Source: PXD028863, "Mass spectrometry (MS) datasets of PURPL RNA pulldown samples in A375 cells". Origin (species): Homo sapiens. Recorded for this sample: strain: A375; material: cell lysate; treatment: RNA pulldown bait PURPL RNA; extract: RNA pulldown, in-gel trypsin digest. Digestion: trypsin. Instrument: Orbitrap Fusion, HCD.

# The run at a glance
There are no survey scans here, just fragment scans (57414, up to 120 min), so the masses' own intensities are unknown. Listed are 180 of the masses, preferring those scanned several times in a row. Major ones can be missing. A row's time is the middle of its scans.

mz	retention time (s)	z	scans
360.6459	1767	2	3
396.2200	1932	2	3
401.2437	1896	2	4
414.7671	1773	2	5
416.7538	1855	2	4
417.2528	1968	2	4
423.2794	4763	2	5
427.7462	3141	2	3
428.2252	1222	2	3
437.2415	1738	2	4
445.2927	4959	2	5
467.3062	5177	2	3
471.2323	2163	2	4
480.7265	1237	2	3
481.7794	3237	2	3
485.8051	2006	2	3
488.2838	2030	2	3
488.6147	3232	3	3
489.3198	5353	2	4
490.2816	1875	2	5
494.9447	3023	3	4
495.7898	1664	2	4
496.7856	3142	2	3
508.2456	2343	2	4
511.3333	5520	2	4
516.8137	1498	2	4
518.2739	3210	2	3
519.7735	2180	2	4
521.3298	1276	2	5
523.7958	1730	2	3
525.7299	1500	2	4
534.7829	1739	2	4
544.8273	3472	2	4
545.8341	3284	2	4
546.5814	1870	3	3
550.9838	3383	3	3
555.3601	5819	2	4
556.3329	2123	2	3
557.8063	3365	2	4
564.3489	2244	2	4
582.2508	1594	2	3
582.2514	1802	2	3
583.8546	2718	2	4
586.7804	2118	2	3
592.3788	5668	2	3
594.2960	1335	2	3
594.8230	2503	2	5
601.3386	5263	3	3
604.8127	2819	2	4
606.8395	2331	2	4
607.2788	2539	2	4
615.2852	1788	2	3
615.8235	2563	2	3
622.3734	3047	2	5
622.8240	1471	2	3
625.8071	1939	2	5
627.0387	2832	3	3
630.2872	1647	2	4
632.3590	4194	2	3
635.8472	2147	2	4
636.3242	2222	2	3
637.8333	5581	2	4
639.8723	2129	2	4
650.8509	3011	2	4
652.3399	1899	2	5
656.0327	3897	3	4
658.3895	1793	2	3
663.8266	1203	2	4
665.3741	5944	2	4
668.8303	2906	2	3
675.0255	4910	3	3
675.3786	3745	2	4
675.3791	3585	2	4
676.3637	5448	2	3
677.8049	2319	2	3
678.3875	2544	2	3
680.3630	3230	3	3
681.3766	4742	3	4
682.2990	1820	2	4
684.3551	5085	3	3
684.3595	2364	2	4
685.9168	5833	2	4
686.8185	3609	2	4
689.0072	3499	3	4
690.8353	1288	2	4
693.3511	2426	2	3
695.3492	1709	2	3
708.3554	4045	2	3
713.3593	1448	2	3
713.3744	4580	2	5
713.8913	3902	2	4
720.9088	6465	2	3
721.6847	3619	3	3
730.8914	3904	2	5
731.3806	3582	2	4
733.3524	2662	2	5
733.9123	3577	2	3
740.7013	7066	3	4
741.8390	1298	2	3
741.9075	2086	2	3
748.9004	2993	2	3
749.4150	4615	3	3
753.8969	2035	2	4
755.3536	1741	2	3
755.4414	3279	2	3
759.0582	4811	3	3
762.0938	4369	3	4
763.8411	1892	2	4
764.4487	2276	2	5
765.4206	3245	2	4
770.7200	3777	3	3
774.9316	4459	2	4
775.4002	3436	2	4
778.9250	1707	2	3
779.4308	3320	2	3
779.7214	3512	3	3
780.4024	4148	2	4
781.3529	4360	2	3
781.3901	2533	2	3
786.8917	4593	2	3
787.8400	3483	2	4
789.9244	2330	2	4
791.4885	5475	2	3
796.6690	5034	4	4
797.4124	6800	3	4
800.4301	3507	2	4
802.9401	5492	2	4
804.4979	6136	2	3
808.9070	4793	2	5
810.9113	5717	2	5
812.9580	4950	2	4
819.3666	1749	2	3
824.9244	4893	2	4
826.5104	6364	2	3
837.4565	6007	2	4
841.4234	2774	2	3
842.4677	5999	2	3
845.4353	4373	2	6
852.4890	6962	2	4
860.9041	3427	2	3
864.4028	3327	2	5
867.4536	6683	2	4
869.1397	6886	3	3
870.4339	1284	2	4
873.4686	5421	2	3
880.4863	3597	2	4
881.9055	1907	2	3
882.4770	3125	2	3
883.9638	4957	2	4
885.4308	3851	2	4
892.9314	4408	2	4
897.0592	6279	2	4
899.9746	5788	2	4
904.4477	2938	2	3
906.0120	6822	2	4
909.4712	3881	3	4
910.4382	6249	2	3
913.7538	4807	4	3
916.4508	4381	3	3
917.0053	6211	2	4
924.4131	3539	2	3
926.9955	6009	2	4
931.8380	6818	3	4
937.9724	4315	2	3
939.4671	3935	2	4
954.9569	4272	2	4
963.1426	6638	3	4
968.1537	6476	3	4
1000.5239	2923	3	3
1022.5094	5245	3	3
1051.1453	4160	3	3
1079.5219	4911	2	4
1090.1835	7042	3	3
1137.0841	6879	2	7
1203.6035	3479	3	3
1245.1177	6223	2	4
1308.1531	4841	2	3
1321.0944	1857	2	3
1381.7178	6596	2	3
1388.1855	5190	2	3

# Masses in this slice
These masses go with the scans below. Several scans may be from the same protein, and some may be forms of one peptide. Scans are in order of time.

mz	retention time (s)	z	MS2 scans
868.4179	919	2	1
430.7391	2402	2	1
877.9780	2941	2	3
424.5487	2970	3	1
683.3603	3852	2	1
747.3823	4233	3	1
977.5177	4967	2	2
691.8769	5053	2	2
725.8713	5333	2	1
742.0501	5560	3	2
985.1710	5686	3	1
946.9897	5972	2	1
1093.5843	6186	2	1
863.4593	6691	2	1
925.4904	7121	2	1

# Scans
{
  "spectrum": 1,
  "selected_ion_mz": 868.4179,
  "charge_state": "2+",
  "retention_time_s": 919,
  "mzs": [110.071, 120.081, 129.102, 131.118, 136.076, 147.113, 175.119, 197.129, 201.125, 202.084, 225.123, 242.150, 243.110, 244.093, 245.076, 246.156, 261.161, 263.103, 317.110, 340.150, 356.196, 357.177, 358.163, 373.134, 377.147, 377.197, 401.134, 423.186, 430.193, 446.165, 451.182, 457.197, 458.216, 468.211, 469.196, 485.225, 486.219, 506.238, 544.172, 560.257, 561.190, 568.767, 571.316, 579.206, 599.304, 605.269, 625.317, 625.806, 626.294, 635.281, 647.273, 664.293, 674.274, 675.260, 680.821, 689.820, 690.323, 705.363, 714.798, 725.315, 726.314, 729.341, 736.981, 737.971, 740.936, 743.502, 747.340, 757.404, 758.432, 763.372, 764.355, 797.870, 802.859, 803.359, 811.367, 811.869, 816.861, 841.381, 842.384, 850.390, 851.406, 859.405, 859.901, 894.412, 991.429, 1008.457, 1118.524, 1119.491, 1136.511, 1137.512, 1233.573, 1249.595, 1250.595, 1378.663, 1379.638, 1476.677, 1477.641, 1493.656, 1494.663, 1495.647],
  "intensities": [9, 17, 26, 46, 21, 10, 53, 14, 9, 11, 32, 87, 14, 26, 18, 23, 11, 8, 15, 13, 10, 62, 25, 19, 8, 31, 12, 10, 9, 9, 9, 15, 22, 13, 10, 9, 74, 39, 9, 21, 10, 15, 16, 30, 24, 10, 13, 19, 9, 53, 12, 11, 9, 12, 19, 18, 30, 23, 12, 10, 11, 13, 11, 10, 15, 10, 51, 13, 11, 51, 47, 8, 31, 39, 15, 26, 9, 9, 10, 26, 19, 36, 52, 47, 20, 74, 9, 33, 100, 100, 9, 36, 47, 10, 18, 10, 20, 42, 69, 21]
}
Potential peptides:
1) LQDEIQNMKEEMAR as its M+1 isotope (probable, 90%)
Source protein: Vimentin (VIM, P08670)
Peak assignments:
y1: 175.119
b2-NH3: 225.123
b2: 242.150
QN internal: 243.110
QD internal: 244.093
DE internal: 245.076
y2: 246.156
b3-NH3: 340.150
b3: 357.177
DEI internal: 358.163
QDE internal: 373.134
y3: 377.197
b4-H2O: 468.211
b4-NH3: 469.196
b4: 486.219
y4: 506.238
y9-NH3²⁺: 560.257
y9²⁺: 568.767
b5: 599.304
y5: 635.281
y11-H2O²⁺: 680.821
y11²⁺: 689.820
y11²⁺ iso1: 690.323
y12²⁺: 747.340
y6: 763.372
y13-NH3²⁺: 802.859
y13-NH3²⁺ iso1: 803.359
y13²⁺: 811.367
y13²⁺ iso1: 811.869
prec-NH3²⁺: 859.405
prec-NH3²⁺ iso1: 859.901
y7: 894.412
y8-NH3: 991.429
y8: 1008.457
y9-NH3: 1119.491
y9: 1136.511
y9 iso1: 1137.512
y10: 1249.595
y10 iso1: 1250.595
y12: 1493.656
y12 iso1: 1494.663

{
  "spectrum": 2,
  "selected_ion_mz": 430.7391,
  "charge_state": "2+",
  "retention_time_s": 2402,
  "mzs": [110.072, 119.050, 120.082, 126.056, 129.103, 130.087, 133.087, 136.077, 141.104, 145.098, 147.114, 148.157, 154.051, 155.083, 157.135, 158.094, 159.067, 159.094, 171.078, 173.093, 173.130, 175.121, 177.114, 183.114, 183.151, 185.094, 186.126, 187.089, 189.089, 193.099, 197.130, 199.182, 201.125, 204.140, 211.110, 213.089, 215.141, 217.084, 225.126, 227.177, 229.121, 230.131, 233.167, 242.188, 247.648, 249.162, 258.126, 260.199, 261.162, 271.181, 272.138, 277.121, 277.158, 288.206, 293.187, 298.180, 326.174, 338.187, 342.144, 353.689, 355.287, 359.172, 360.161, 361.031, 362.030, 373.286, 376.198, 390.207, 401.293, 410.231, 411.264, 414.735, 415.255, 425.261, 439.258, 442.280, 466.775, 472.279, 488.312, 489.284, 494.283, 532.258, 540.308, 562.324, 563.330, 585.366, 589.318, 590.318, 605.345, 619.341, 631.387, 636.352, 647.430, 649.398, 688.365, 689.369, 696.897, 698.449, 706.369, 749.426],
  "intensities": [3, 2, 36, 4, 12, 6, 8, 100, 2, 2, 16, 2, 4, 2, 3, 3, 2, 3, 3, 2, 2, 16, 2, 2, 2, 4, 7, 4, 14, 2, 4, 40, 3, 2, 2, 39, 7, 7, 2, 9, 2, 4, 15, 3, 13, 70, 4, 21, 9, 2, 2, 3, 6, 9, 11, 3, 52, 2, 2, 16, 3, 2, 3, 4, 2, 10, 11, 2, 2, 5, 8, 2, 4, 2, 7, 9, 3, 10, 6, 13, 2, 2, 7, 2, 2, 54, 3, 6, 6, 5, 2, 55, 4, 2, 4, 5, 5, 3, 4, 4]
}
Potential peptides:
1) [Gln->pyro-Glu]-QIFISGGR (confident, 98%)
Source protein: Dynein axonemal heavy chain 6 (DNAH6, Q9C0G6)
Peak assignments:
Imm-F: 120.082
y1-NH3: 158.094
y1: 175.121
a2: 197.130
b2: 225.126
y3-NH3: 272.138
y4-NH3: 359.172
y4: 376.198
y5: 489.284
y6: 636.352

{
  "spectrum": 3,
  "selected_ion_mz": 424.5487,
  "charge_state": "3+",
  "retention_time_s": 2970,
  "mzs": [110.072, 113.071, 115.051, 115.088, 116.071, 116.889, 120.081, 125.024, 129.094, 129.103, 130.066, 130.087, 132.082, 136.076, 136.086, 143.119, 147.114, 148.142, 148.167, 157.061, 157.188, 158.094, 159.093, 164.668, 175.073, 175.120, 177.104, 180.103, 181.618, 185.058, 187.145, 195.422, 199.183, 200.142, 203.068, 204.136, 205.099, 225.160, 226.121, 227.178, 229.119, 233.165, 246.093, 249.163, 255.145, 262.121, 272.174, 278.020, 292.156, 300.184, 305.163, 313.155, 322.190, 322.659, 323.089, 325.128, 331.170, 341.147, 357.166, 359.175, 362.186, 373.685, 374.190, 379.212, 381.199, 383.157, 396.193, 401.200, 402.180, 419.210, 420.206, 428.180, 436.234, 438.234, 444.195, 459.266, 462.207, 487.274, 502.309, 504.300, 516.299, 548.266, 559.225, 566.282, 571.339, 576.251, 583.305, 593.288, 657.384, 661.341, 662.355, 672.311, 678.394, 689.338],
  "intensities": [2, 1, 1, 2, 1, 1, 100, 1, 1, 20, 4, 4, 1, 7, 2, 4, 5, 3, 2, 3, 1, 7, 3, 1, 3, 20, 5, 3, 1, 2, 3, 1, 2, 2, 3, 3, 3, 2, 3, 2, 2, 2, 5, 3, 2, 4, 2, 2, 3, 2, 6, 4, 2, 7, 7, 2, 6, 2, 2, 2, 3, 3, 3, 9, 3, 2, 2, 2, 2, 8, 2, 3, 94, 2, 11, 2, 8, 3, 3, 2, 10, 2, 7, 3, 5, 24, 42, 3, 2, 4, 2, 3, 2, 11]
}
Potential peptides:
1) SDKMNIFGGFR (confident, 99%)
Source protein: Mitochondrial adenyl nucleotide antiporter SLC25A24 (SLC25A24, Q6NUK1)
Peak assignments:
GG internal: 115.051
Imm-F: 120.081
y1-NH3: 158.094
a2: 175.073
y1: 175.120
FG-CO internal: 177.104
b2-H2O: 185.058
b2: 203.068
FG internal: 205.099
MN internal: 246.093
FGG internal: 262.121
y5²⁺: 292.156
y2-NH3: 305.163
b3-H2O: 313.155
y2: 322.190
y3-NH3: 362.186
KMN internal: 374.190
y3: 379.212
y4-NH3: 419.210
y4: 436.234
b4-H2O: 444.195
b4: 462.207
KMNI internal: 487.274
b5-NH3: 559.225
y5-NH3: 566.282
b5: 576.251
y5: 583.305
a6: 661.341
b6-NH3: 672.311
b6: 689.338

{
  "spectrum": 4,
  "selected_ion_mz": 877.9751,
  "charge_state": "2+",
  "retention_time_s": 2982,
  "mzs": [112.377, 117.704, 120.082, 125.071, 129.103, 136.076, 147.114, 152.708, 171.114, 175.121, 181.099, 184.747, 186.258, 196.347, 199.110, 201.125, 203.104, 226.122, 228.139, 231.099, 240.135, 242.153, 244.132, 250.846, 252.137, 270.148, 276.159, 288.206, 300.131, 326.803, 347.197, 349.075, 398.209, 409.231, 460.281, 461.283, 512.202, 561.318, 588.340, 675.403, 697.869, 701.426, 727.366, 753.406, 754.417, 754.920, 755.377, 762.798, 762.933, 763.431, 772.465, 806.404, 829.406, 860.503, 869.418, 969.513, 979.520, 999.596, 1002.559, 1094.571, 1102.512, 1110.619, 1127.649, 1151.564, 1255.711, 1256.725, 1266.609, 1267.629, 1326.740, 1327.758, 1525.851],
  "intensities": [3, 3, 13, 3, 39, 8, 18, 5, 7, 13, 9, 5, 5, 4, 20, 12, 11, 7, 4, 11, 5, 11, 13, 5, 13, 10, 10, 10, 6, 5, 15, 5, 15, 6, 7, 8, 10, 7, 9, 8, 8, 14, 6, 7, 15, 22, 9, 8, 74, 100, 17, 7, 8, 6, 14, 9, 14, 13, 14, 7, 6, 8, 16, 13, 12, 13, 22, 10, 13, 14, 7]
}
Potential peptides:
1) TEPTAQQNLALQLAEK (confident, 99%)
Source protein: Eukaryotic translation initiation factor 3 subunit C-like protein (EIF3CL, B5ME19) (or a close relative)
Peak assignments:
y1-H2O: 129.103
y1: 147.114
a2: 203.104
b2: 231.099
PTA-H2O internal: 252.137
PTA internal: 270.148
y2: 276.159
y3: 347.197
PTAQ internal: 398.209
y4: 460.281
y5: 588.340
y6: 701.426
y14-NH3²⁺: 754.417
y14-NH3²⁺ iso1: 754.920
y14²⁺: 762.933
y14²⁺ iso1: 763.431
y7: 772.465
y9: 999.596
y10-NH3: 1110.619
y10: 1127.649
y11: 1255.711
y12: 1326.740

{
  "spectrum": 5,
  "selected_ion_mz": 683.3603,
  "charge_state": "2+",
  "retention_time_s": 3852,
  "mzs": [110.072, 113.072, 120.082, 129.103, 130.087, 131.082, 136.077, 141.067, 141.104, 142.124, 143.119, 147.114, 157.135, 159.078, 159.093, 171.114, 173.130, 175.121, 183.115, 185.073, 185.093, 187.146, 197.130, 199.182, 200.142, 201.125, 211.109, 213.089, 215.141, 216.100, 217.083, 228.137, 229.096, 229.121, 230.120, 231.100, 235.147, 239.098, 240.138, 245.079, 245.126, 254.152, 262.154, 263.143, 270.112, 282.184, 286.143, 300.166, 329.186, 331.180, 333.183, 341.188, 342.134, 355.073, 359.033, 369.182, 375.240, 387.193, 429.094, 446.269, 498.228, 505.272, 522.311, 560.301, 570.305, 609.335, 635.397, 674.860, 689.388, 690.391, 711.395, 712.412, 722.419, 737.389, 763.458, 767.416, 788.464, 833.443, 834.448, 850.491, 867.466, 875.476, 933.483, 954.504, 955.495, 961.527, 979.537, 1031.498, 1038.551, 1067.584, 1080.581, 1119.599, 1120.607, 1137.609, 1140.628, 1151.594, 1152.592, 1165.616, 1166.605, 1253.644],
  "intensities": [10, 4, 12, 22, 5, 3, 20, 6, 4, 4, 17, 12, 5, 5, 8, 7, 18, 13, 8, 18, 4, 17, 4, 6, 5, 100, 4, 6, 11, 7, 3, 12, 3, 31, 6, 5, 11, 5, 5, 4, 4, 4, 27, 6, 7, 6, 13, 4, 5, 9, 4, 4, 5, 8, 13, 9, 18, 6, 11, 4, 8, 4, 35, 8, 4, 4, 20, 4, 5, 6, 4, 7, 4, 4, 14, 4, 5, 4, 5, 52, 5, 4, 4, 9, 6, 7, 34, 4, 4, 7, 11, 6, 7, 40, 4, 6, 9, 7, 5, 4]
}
Potential peptides:
1) DLGTESQIFISR (confident, 99%)
Source protein: Rab GDP dissociation inhibitor beta (GDI2, P50395)
Peak assignments:
Imm-F: 120.082
GT-CO internal: 131.082
GT-H2O internal: 141.067
LG-CO internal: 143.119
GT internal: 159.078
LG internal: 171.114
y1: 175.121
a2: 201.125
b2-H2O: 211.109
TE-H2O internal: 213.089
SQ internal: 216.100
ES internal: 217.083
b2: 229.121
TE internal: 231.100
y2-NH3: 245.126
y2: 262.154
b3: 286.143
SQI internal: 329.186
b4-H2O: 369.182
y3: 375.240
b4: 387.193
b5-H2O: 498.228
y4: 522.311
y10-H2O²⁺: 560.301
y5: 635.397
prec-NH3²⁺: 674.860
y6: 763.458
y7: 850.491
y8-H2O: 961.527
y8: 979.537
y9: 1080.581
y10-H2O: 1119.599
y10-H2O iso1: 1120.607
y10: 1137.609
Probable second peptide in the scan: TVDNFVALATGEK [z=2] - y1 147.114, y3 333.183, y5 505.272, y7 689.388, y8 788.464

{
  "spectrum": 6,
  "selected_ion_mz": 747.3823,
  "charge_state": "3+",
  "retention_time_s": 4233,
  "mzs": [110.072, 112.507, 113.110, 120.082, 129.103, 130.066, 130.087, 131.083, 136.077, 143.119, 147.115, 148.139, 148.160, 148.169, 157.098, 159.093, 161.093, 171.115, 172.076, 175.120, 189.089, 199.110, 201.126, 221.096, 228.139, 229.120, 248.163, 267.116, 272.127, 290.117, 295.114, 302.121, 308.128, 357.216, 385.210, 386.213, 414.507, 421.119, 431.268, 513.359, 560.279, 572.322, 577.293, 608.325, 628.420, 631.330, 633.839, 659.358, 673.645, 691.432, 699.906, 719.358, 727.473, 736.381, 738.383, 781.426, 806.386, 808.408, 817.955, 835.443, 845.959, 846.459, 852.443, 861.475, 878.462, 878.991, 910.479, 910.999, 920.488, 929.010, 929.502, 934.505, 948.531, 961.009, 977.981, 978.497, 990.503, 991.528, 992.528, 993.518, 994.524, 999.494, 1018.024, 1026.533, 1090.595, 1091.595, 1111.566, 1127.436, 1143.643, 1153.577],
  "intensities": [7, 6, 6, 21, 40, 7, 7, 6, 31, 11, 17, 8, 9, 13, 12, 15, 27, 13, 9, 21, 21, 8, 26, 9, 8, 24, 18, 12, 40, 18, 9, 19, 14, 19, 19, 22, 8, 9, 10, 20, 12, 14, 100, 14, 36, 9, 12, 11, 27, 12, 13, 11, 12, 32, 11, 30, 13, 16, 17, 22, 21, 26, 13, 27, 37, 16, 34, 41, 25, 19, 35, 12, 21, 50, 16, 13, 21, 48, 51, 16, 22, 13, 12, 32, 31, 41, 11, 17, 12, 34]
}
Potential peptides:
1) TSMTEEYRVPDGM[Oxidation]VGLIIGR (confident, 99%)
Source protein: Far upstream element-binding protein 2 (KHSRP, Q92945)
Peak assignments:
Imm-Y: 136.077
a2: 161.093
y1: 175.120
b2: 189.089
b3-H2O: 302.121
y11²⁺: 572.322
y6: 628.420
y13²⁺: 699.906
y14²⁺: 781.426
y15²⁺: 845.959
y15²⁺ iso1: 846.459
y16²⁺: 910.479
y17-CH4SO²⁺: 929.010
y17²⁺: 961.009
y18-CH4SO²⁺: 994.524
y18-NH3²⁺: 1018.024
y18²⁺: 1026.533
y11: 1143.643

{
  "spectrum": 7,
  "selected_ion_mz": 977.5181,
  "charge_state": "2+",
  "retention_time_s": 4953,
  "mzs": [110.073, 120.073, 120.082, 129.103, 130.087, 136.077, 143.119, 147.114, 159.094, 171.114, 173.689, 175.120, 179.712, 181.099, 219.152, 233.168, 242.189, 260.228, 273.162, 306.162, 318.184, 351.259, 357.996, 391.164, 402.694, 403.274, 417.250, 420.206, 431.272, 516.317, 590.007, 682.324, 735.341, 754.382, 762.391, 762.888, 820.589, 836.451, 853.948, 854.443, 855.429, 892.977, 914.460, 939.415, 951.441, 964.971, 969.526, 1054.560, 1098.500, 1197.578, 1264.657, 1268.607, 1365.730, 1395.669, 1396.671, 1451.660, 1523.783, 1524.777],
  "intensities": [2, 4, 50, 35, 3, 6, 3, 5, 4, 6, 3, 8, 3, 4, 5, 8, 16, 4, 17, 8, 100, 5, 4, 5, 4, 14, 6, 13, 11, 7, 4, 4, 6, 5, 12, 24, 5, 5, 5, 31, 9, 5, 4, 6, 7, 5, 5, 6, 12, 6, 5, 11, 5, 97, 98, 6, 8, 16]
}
Potential peptides:
1) GLFIKPTVFSEVTDNMR (confident, 99%)
Source protein: Retinaldehyde dehydrogenase 3 (ALDH1A3, P47895)
Peak assignments:
Imm-F: 120.082
a2: 143.119
b2: 171.114
y1: 175.120
IK internal: 242.189
y2: 306.162
b3: 318.184
a4: 403.274
y3: 420.206
b4: 431.272
y13²⁺: 762.391
y9: 1098.500
y10: 1197.578
y12: 1395.669
y12 iso1: 1396.671

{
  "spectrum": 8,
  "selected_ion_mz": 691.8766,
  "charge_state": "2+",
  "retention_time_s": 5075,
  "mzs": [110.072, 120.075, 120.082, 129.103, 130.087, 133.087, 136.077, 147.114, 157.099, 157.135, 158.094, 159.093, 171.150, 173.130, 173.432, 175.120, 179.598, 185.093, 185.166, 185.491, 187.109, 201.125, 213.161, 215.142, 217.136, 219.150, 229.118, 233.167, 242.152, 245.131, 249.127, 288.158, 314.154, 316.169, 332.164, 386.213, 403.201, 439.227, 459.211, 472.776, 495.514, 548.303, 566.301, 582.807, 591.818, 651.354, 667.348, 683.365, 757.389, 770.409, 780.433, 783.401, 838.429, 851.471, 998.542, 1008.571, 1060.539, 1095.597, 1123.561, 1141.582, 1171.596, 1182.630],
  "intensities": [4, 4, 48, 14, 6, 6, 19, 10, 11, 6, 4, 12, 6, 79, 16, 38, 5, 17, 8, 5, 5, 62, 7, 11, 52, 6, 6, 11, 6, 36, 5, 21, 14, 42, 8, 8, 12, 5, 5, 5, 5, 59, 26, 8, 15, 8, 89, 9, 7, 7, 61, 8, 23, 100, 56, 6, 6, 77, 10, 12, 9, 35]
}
Potential peptides:
1) SLSPFAITYLDR (confident, 99%)
Source protein: Transmembrane protein 214 (TMEM214, Q6NUQ4)
Peak assignments:
Imm-F: 120.082
Imm-Y: 136.077
SP-CO internal: 157.099
y1-NH3: 158.094
a2: 173.130
y1: 175.120
SP internal: 185.093
b2: 201.125
IT internal: 215.142
PF-CO internal: 217.136
PF internal: 245.131
b3: 288.158
SPF-H2O internal: 314.154
PFA internal: 316.169
SPF internal: 332.164
SPFA internal: 403.201
y9²⁺: 548.303
y4: 566.301
y10-H2O²⁺: 582.807
y10²⁺: 591.818
y5: 667.348
prec-NH3²⁺: 683.365
y6: 780.433
y7: 851.471
y8: 998.542
y9: 1095.597
y10: 1182.630

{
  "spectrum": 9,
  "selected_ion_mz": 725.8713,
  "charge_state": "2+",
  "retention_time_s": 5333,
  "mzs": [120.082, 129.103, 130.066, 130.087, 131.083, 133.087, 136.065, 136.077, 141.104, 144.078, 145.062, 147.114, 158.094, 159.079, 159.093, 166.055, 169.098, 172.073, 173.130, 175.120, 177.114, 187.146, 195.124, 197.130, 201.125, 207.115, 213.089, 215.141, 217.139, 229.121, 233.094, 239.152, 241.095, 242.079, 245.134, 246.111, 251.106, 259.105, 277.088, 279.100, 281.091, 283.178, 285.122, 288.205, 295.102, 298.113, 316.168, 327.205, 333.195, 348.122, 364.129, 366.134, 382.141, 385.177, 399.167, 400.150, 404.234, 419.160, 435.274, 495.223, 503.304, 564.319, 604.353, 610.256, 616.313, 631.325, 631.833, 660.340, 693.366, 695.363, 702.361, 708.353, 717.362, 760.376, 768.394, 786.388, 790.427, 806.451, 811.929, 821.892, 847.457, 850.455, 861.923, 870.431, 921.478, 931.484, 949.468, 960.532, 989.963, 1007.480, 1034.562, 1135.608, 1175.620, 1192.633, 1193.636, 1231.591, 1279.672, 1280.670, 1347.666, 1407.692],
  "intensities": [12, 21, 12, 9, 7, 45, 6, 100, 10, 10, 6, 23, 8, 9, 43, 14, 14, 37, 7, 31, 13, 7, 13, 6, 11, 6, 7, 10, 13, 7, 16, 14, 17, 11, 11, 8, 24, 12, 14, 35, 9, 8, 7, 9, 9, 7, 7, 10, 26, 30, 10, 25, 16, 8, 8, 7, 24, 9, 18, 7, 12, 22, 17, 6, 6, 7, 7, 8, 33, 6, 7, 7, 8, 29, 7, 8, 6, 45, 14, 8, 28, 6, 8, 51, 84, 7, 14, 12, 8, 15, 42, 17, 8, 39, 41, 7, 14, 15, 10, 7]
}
Potential peptides:
1) NGSGTLDLEEFLR (confident, 99%)
Source protein: Calcyphosin (CAPS, Q13938)
Peak assignments:
Imm-F: 120.082
a2: 144.078
y1-NH3: 158.094
b2: 172.073
y1: 175.120
b3-H2O: 241.095
b3-NH3: 242.079
SGT internal: 246.111
b3: 259.105
y2: 288.205
b4-H2O: 298.113
b5-H2O: 399.167
b5-NH3: 400.150
y3: 435.274
y4: 564.319
y11-H2O²⁺: 631.325
y12-NH3²⁺: 660.340
y5: 693.366
prec-NH3²⁺: 717.362
y6: 806.451
y7: 921.478
y8: 1034.562
y9: 1135.608
y10: 1192.633
y10 iso1: 1193.636
y11: 1279.672
y11 iso1: 1280.670

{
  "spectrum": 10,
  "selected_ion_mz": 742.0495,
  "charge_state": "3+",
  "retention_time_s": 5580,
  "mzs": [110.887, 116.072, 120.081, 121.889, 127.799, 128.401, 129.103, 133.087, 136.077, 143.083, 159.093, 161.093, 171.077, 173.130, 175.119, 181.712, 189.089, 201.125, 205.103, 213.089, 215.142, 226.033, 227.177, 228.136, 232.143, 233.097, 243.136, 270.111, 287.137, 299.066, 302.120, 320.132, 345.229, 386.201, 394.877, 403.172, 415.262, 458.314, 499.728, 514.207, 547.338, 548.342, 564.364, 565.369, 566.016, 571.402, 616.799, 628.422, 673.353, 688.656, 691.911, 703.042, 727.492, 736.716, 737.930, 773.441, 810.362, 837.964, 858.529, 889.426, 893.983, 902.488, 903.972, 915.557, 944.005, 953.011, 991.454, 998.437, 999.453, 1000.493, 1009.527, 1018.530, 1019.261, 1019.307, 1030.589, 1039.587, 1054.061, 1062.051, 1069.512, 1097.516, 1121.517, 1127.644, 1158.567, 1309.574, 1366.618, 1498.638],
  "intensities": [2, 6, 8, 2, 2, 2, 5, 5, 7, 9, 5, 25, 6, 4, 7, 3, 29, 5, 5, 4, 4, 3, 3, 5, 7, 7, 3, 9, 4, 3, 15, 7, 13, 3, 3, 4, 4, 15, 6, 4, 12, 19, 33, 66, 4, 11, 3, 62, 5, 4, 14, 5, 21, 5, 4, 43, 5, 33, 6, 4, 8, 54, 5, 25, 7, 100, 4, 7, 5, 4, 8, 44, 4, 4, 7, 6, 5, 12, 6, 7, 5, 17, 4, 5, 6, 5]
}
Against scan 6, this peptide measures about 16.00 Da lighter. The peaks in common include scan 6's b2, y1 and y6. Shifted by that mass, divided by the ion's charge: scan 6's y11 to 1127.644, y13²⁺ to 691.911, y14²⁺ to 773.441, y15²⁺ to 837.964, y16²⁺ to 902.488.
Potential peptides:
1) TSMTEEYRVPDGMVGLIIGR (confident, 99%)
Source protein: Far upstream element-binding protein 2 (KHSRP, Q92945)
Peak assignments:
Imm-Y: 136.077
a2: 161.093
b2-H2O: 171.077
y1: 175.119
b2: 189.089
MT-CO internal: 205.103
PD internal: 213.089
LI internal: 227.177
y2: 232.143
MT internal: 233.097
PDG internal: 270.111
b3-H2O: 302.120
b3: 320.132
y3: 345.229
b4-H2O: 403.172
y4: 458.314
b8²⁺: 499.728
y5: 571.402
y6: 628.422
y13²⁺: 691.911
y7: 727.492
y14²⁺: 773.441
y15²⁺: 837.964
y8: 858.529
y16²⁺: 902.488
y9: 915.557
y17-H2O²⁺: 944.005
y17²⁺: 953.011
b8: 998.437
y18-H2O²⁺: 1009.527
y18²⁺: 1018.530
y10: 1030.589
y19²⁺: 1062.051
a9: 1069.512
b9: 1097.516
y11: 1127.644
b12: 1366.618

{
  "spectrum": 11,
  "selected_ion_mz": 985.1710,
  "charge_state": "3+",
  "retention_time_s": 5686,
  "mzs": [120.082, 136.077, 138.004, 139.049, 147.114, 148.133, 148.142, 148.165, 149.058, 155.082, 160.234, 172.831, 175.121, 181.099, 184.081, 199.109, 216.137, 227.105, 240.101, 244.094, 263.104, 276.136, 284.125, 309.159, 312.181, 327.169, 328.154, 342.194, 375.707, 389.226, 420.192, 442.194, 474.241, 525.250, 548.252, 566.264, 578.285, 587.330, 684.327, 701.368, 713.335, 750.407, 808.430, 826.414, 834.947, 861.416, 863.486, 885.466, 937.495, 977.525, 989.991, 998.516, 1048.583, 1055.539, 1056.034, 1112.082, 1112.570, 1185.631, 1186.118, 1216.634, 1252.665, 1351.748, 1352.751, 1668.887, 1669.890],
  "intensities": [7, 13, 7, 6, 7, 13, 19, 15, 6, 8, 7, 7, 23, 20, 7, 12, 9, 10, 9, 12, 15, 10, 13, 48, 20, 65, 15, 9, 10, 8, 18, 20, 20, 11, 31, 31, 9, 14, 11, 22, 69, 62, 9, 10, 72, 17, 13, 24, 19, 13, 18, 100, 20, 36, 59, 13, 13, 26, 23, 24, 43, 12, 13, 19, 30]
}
Potential peptides:
1) QQPTQFIN[Deamidated]PETPGYVGFANLPNQVHR (possible, 50%)
2) QQPTQFINPETPGYVGFANLPNQVHR as its M+1 isotope (possible, 40%)
Source protein: Septin-2 (SEPTIN2, Q15019)
Peak assignments for the first candidate:
Imm-F: 120.082
Imm-Y: 136.077
PG internal: 155.082
y1: 175.121
PT-H2O internal: 181.099
PT internal: 199.109
PE internal: 227.105
b2-NH3: 240.101
QF internal: 276.136
QPT-H2O internal: 309.159
y2: 312.181
QPT internal: 327.169
PET internal: 328.154
y6²⁺: 375.707
PTQF internal: 474.241
b5-NH3: 566.264
b6-NH3: 713.335
y6: 750.407
b7-NH3: 826.414
y15²⁺: 834.947
y7: 863.486
y16²⁺: 885.466
y8: 977.525
y18-NH3²⁺: 989.991
y18²⁺: 998.516
y9: 1048.583
b9: 1055.539
y19²⁺: 1056.034
y20²⁺: 1112.570
y21²⁺: 1186.118
y11: 1252.665
y12: 1351.748
y12 iso1: 1352.751
y15: 1668.887
y15 iso1: 1669.890

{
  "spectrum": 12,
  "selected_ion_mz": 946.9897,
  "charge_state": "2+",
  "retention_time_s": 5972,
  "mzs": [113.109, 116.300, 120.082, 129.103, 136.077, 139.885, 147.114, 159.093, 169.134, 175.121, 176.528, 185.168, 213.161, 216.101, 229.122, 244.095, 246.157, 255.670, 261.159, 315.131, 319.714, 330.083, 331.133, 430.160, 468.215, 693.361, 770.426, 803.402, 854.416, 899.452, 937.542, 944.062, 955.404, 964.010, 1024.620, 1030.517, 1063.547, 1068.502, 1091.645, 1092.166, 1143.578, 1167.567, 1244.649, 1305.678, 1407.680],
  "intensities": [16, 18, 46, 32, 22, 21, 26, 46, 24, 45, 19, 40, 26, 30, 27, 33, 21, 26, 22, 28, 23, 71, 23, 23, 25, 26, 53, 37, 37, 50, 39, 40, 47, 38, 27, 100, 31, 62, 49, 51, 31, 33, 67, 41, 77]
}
Potential peptides:
1) LVSWYTLMEGQEPIAR (confident, 99%)
Source protein: Ubiquitin carboxyl-terminal hydrolase 15 (USP15, Q9Y4E8)
Peak assignments:
Imm-Y: 136.077
Imm-W: 159.093
y1: 175.121
a2: 185.168
b2: 213.161
y2: 246.157
EGQ internal: 315.131
y7: 770.426
y8: 899.452
y9: 1030.517
y10: 1143.578
y11: 1244.649
y12: 1407.680

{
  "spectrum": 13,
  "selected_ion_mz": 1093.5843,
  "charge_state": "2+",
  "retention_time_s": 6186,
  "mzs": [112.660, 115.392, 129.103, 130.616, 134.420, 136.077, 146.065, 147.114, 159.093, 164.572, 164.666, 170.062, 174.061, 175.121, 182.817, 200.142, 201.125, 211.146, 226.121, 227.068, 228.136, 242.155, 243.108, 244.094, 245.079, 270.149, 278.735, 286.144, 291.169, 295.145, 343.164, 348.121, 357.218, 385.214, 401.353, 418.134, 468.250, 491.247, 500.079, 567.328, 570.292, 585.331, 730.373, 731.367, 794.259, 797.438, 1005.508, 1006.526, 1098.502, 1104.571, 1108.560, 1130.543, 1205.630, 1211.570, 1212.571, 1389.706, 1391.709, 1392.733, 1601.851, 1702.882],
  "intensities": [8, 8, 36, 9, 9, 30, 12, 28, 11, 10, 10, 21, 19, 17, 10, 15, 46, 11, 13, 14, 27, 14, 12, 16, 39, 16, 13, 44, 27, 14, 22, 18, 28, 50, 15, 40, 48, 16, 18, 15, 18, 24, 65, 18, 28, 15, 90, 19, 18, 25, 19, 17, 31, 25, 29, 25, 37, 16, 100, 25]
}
Potential peptides:
1) VADVVTPLWTVPYAEQLER (probable, 90%)
Source protein: tRNA (uracil-5-)-methyltransferase homolog A (TRMT2A, Q8IZ69)
Peak assignments:
Imm-Y: 136.077
Imm-W: 159.093
y1: 175.121
b3: 286.144
a4: 357.218
b4: 385.214
b6: 585.331
y8: 1005.508
y9: 1104.571
y10: 1205.630
y11: 1391.709
y13: 1601.851
y14: 1702.882

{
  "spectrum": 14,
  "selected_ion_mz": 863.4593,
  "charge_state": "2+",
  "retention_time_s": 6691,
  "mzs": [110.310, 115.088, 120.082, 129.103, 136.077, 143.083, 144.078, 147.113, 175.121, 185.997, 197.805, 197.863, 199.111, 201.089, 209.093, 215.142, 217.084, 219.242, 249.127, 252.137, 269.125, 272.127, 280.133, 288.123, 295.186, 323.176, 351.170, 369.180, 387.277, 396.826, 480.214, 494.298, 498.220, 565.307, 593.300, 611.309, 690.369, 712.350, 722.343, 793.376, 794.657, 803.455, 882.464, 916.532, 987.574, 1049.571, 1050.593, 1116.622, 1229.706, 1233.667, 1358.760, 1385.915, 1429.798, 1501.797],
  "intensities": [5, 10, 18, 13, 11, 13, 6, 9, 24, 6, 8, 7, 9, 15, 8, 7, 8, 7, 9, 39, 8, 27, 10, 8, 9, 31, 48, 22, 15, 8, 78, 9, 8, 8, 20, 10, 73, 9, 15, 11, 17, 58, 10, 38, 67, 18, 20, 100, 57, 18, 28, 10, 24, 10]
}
Potential peptides: unassigned

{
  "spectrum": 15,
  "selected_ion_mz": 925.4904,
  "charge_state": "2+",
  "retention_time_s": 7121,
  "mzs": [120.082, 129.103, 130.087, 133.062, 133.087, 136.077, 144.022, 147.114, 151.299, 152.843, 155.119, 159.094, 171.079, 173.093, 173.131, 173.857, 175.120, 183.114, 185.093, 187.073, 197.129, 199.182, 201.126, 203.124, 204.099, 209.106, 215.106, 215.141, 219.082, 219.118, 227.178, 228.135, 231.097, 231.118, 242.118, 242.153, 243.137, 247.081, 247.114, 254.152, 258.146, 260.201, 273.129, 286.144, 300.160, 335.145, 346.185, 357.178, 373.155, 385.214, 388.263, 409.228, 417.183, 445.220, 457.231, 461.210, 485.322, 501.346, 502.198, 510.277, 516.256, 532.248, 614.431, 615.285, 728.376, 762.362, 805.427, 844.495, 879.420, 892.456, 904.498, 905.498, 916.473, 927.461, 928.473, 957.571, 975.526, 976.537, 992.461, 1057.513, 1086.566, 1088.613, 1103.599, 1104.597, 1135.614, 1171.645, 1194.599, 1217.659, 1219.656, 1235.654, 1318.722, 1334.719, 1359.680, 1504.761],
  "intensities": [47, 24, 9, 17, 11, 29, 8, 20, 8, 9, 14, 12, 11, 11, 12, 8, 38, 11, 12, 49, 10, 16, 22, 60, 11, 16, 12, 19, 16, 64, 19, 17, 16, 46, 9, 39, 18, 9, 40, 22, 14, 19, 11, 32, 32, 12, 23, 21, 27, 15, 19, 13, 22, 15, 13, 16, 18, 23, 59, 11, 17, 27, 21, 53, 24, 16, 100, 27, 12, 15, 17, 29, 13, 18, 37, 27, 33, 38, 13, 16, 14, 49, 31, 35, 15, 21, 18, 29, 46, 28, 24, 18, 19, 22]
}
Potential peptides:
1) M[Oxidation]VVDAVMMLDDLLQLK (probable, 95%)
2) MVVDAVM[Oxidation]MLDDLLQLK (unlikely, 5%)
Source protein: T-complex protein 1 subunit eta (CCT7, Q99832)
Peak assignments for the first candidate:
y1-H2O: 129.103
y1-NH3: 130.087
y1: 147.114
b2-CH4SO: 183.114
a2: 219.118
b2: 247.114
y2: 260.201
VDA internal: 286.144
b3: 346.185
VVDA internal: 385.214
y3: 388.263
DAVM internal: 417.183
LDDL internal: 457.231
b4: 461.210
y4: 501.346
b5: 532.248
y5: 614.431
b7: 762.362
y7: 844.495
prec-H2O²⁺: 916.473
y8: 957.571
b10-CH4SO: 1057.513
y9: 1088.613
y10: 1219.656
y11: 1318.722

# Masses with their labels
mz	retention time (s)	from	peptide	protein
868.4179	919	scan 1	LQDEIQNMKEEMAR as its M+1 isotope	VIM
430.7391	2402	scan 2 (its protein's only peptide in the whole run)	[Gln->pyro-Glu]-QIFISGGR	DNAH6 (rests on one peptide)
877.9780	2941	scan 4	TEPTAQQNLALQLAEK	EIF3CL (or a close relative)
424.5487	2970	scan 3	SDKMNIFGGFR	SLC25A24
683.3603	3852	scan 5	DLGTESQIFISR	GDI2
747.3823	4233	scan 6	TSMTEEYRVPDGM[Oxidation]VGLIIGR	KHSRP
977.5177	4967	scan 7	GLFIKPTVFSEVTDNMR	ALDH1A3
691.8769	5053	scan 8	SLSPFAITYLDR	TMEM214
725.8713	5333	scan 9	NGSGTLDLEEFLR	CAPS
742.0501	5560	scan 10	TSMTEEYRVPDGMVGLIIGR	KHSRP
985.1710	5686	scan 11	QQPTQFIN[Deamidated]PETPGYVGFANLPNQVHR (uncertain)	SEPTIN2
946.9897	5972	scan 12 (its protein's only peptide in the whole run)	LVSWYTLMEGQEPIAR	USP15 (rests on one peptide)
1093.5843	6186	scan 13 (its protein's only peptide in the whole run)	VADVVTPLWTVPYAEQLER	TRMT2A (rests on one peptide)
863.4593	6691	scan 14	no label	-
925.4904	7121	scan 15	M[Oxidation]VVDAVMMLDDLLQLK (site uncertain)	CCT7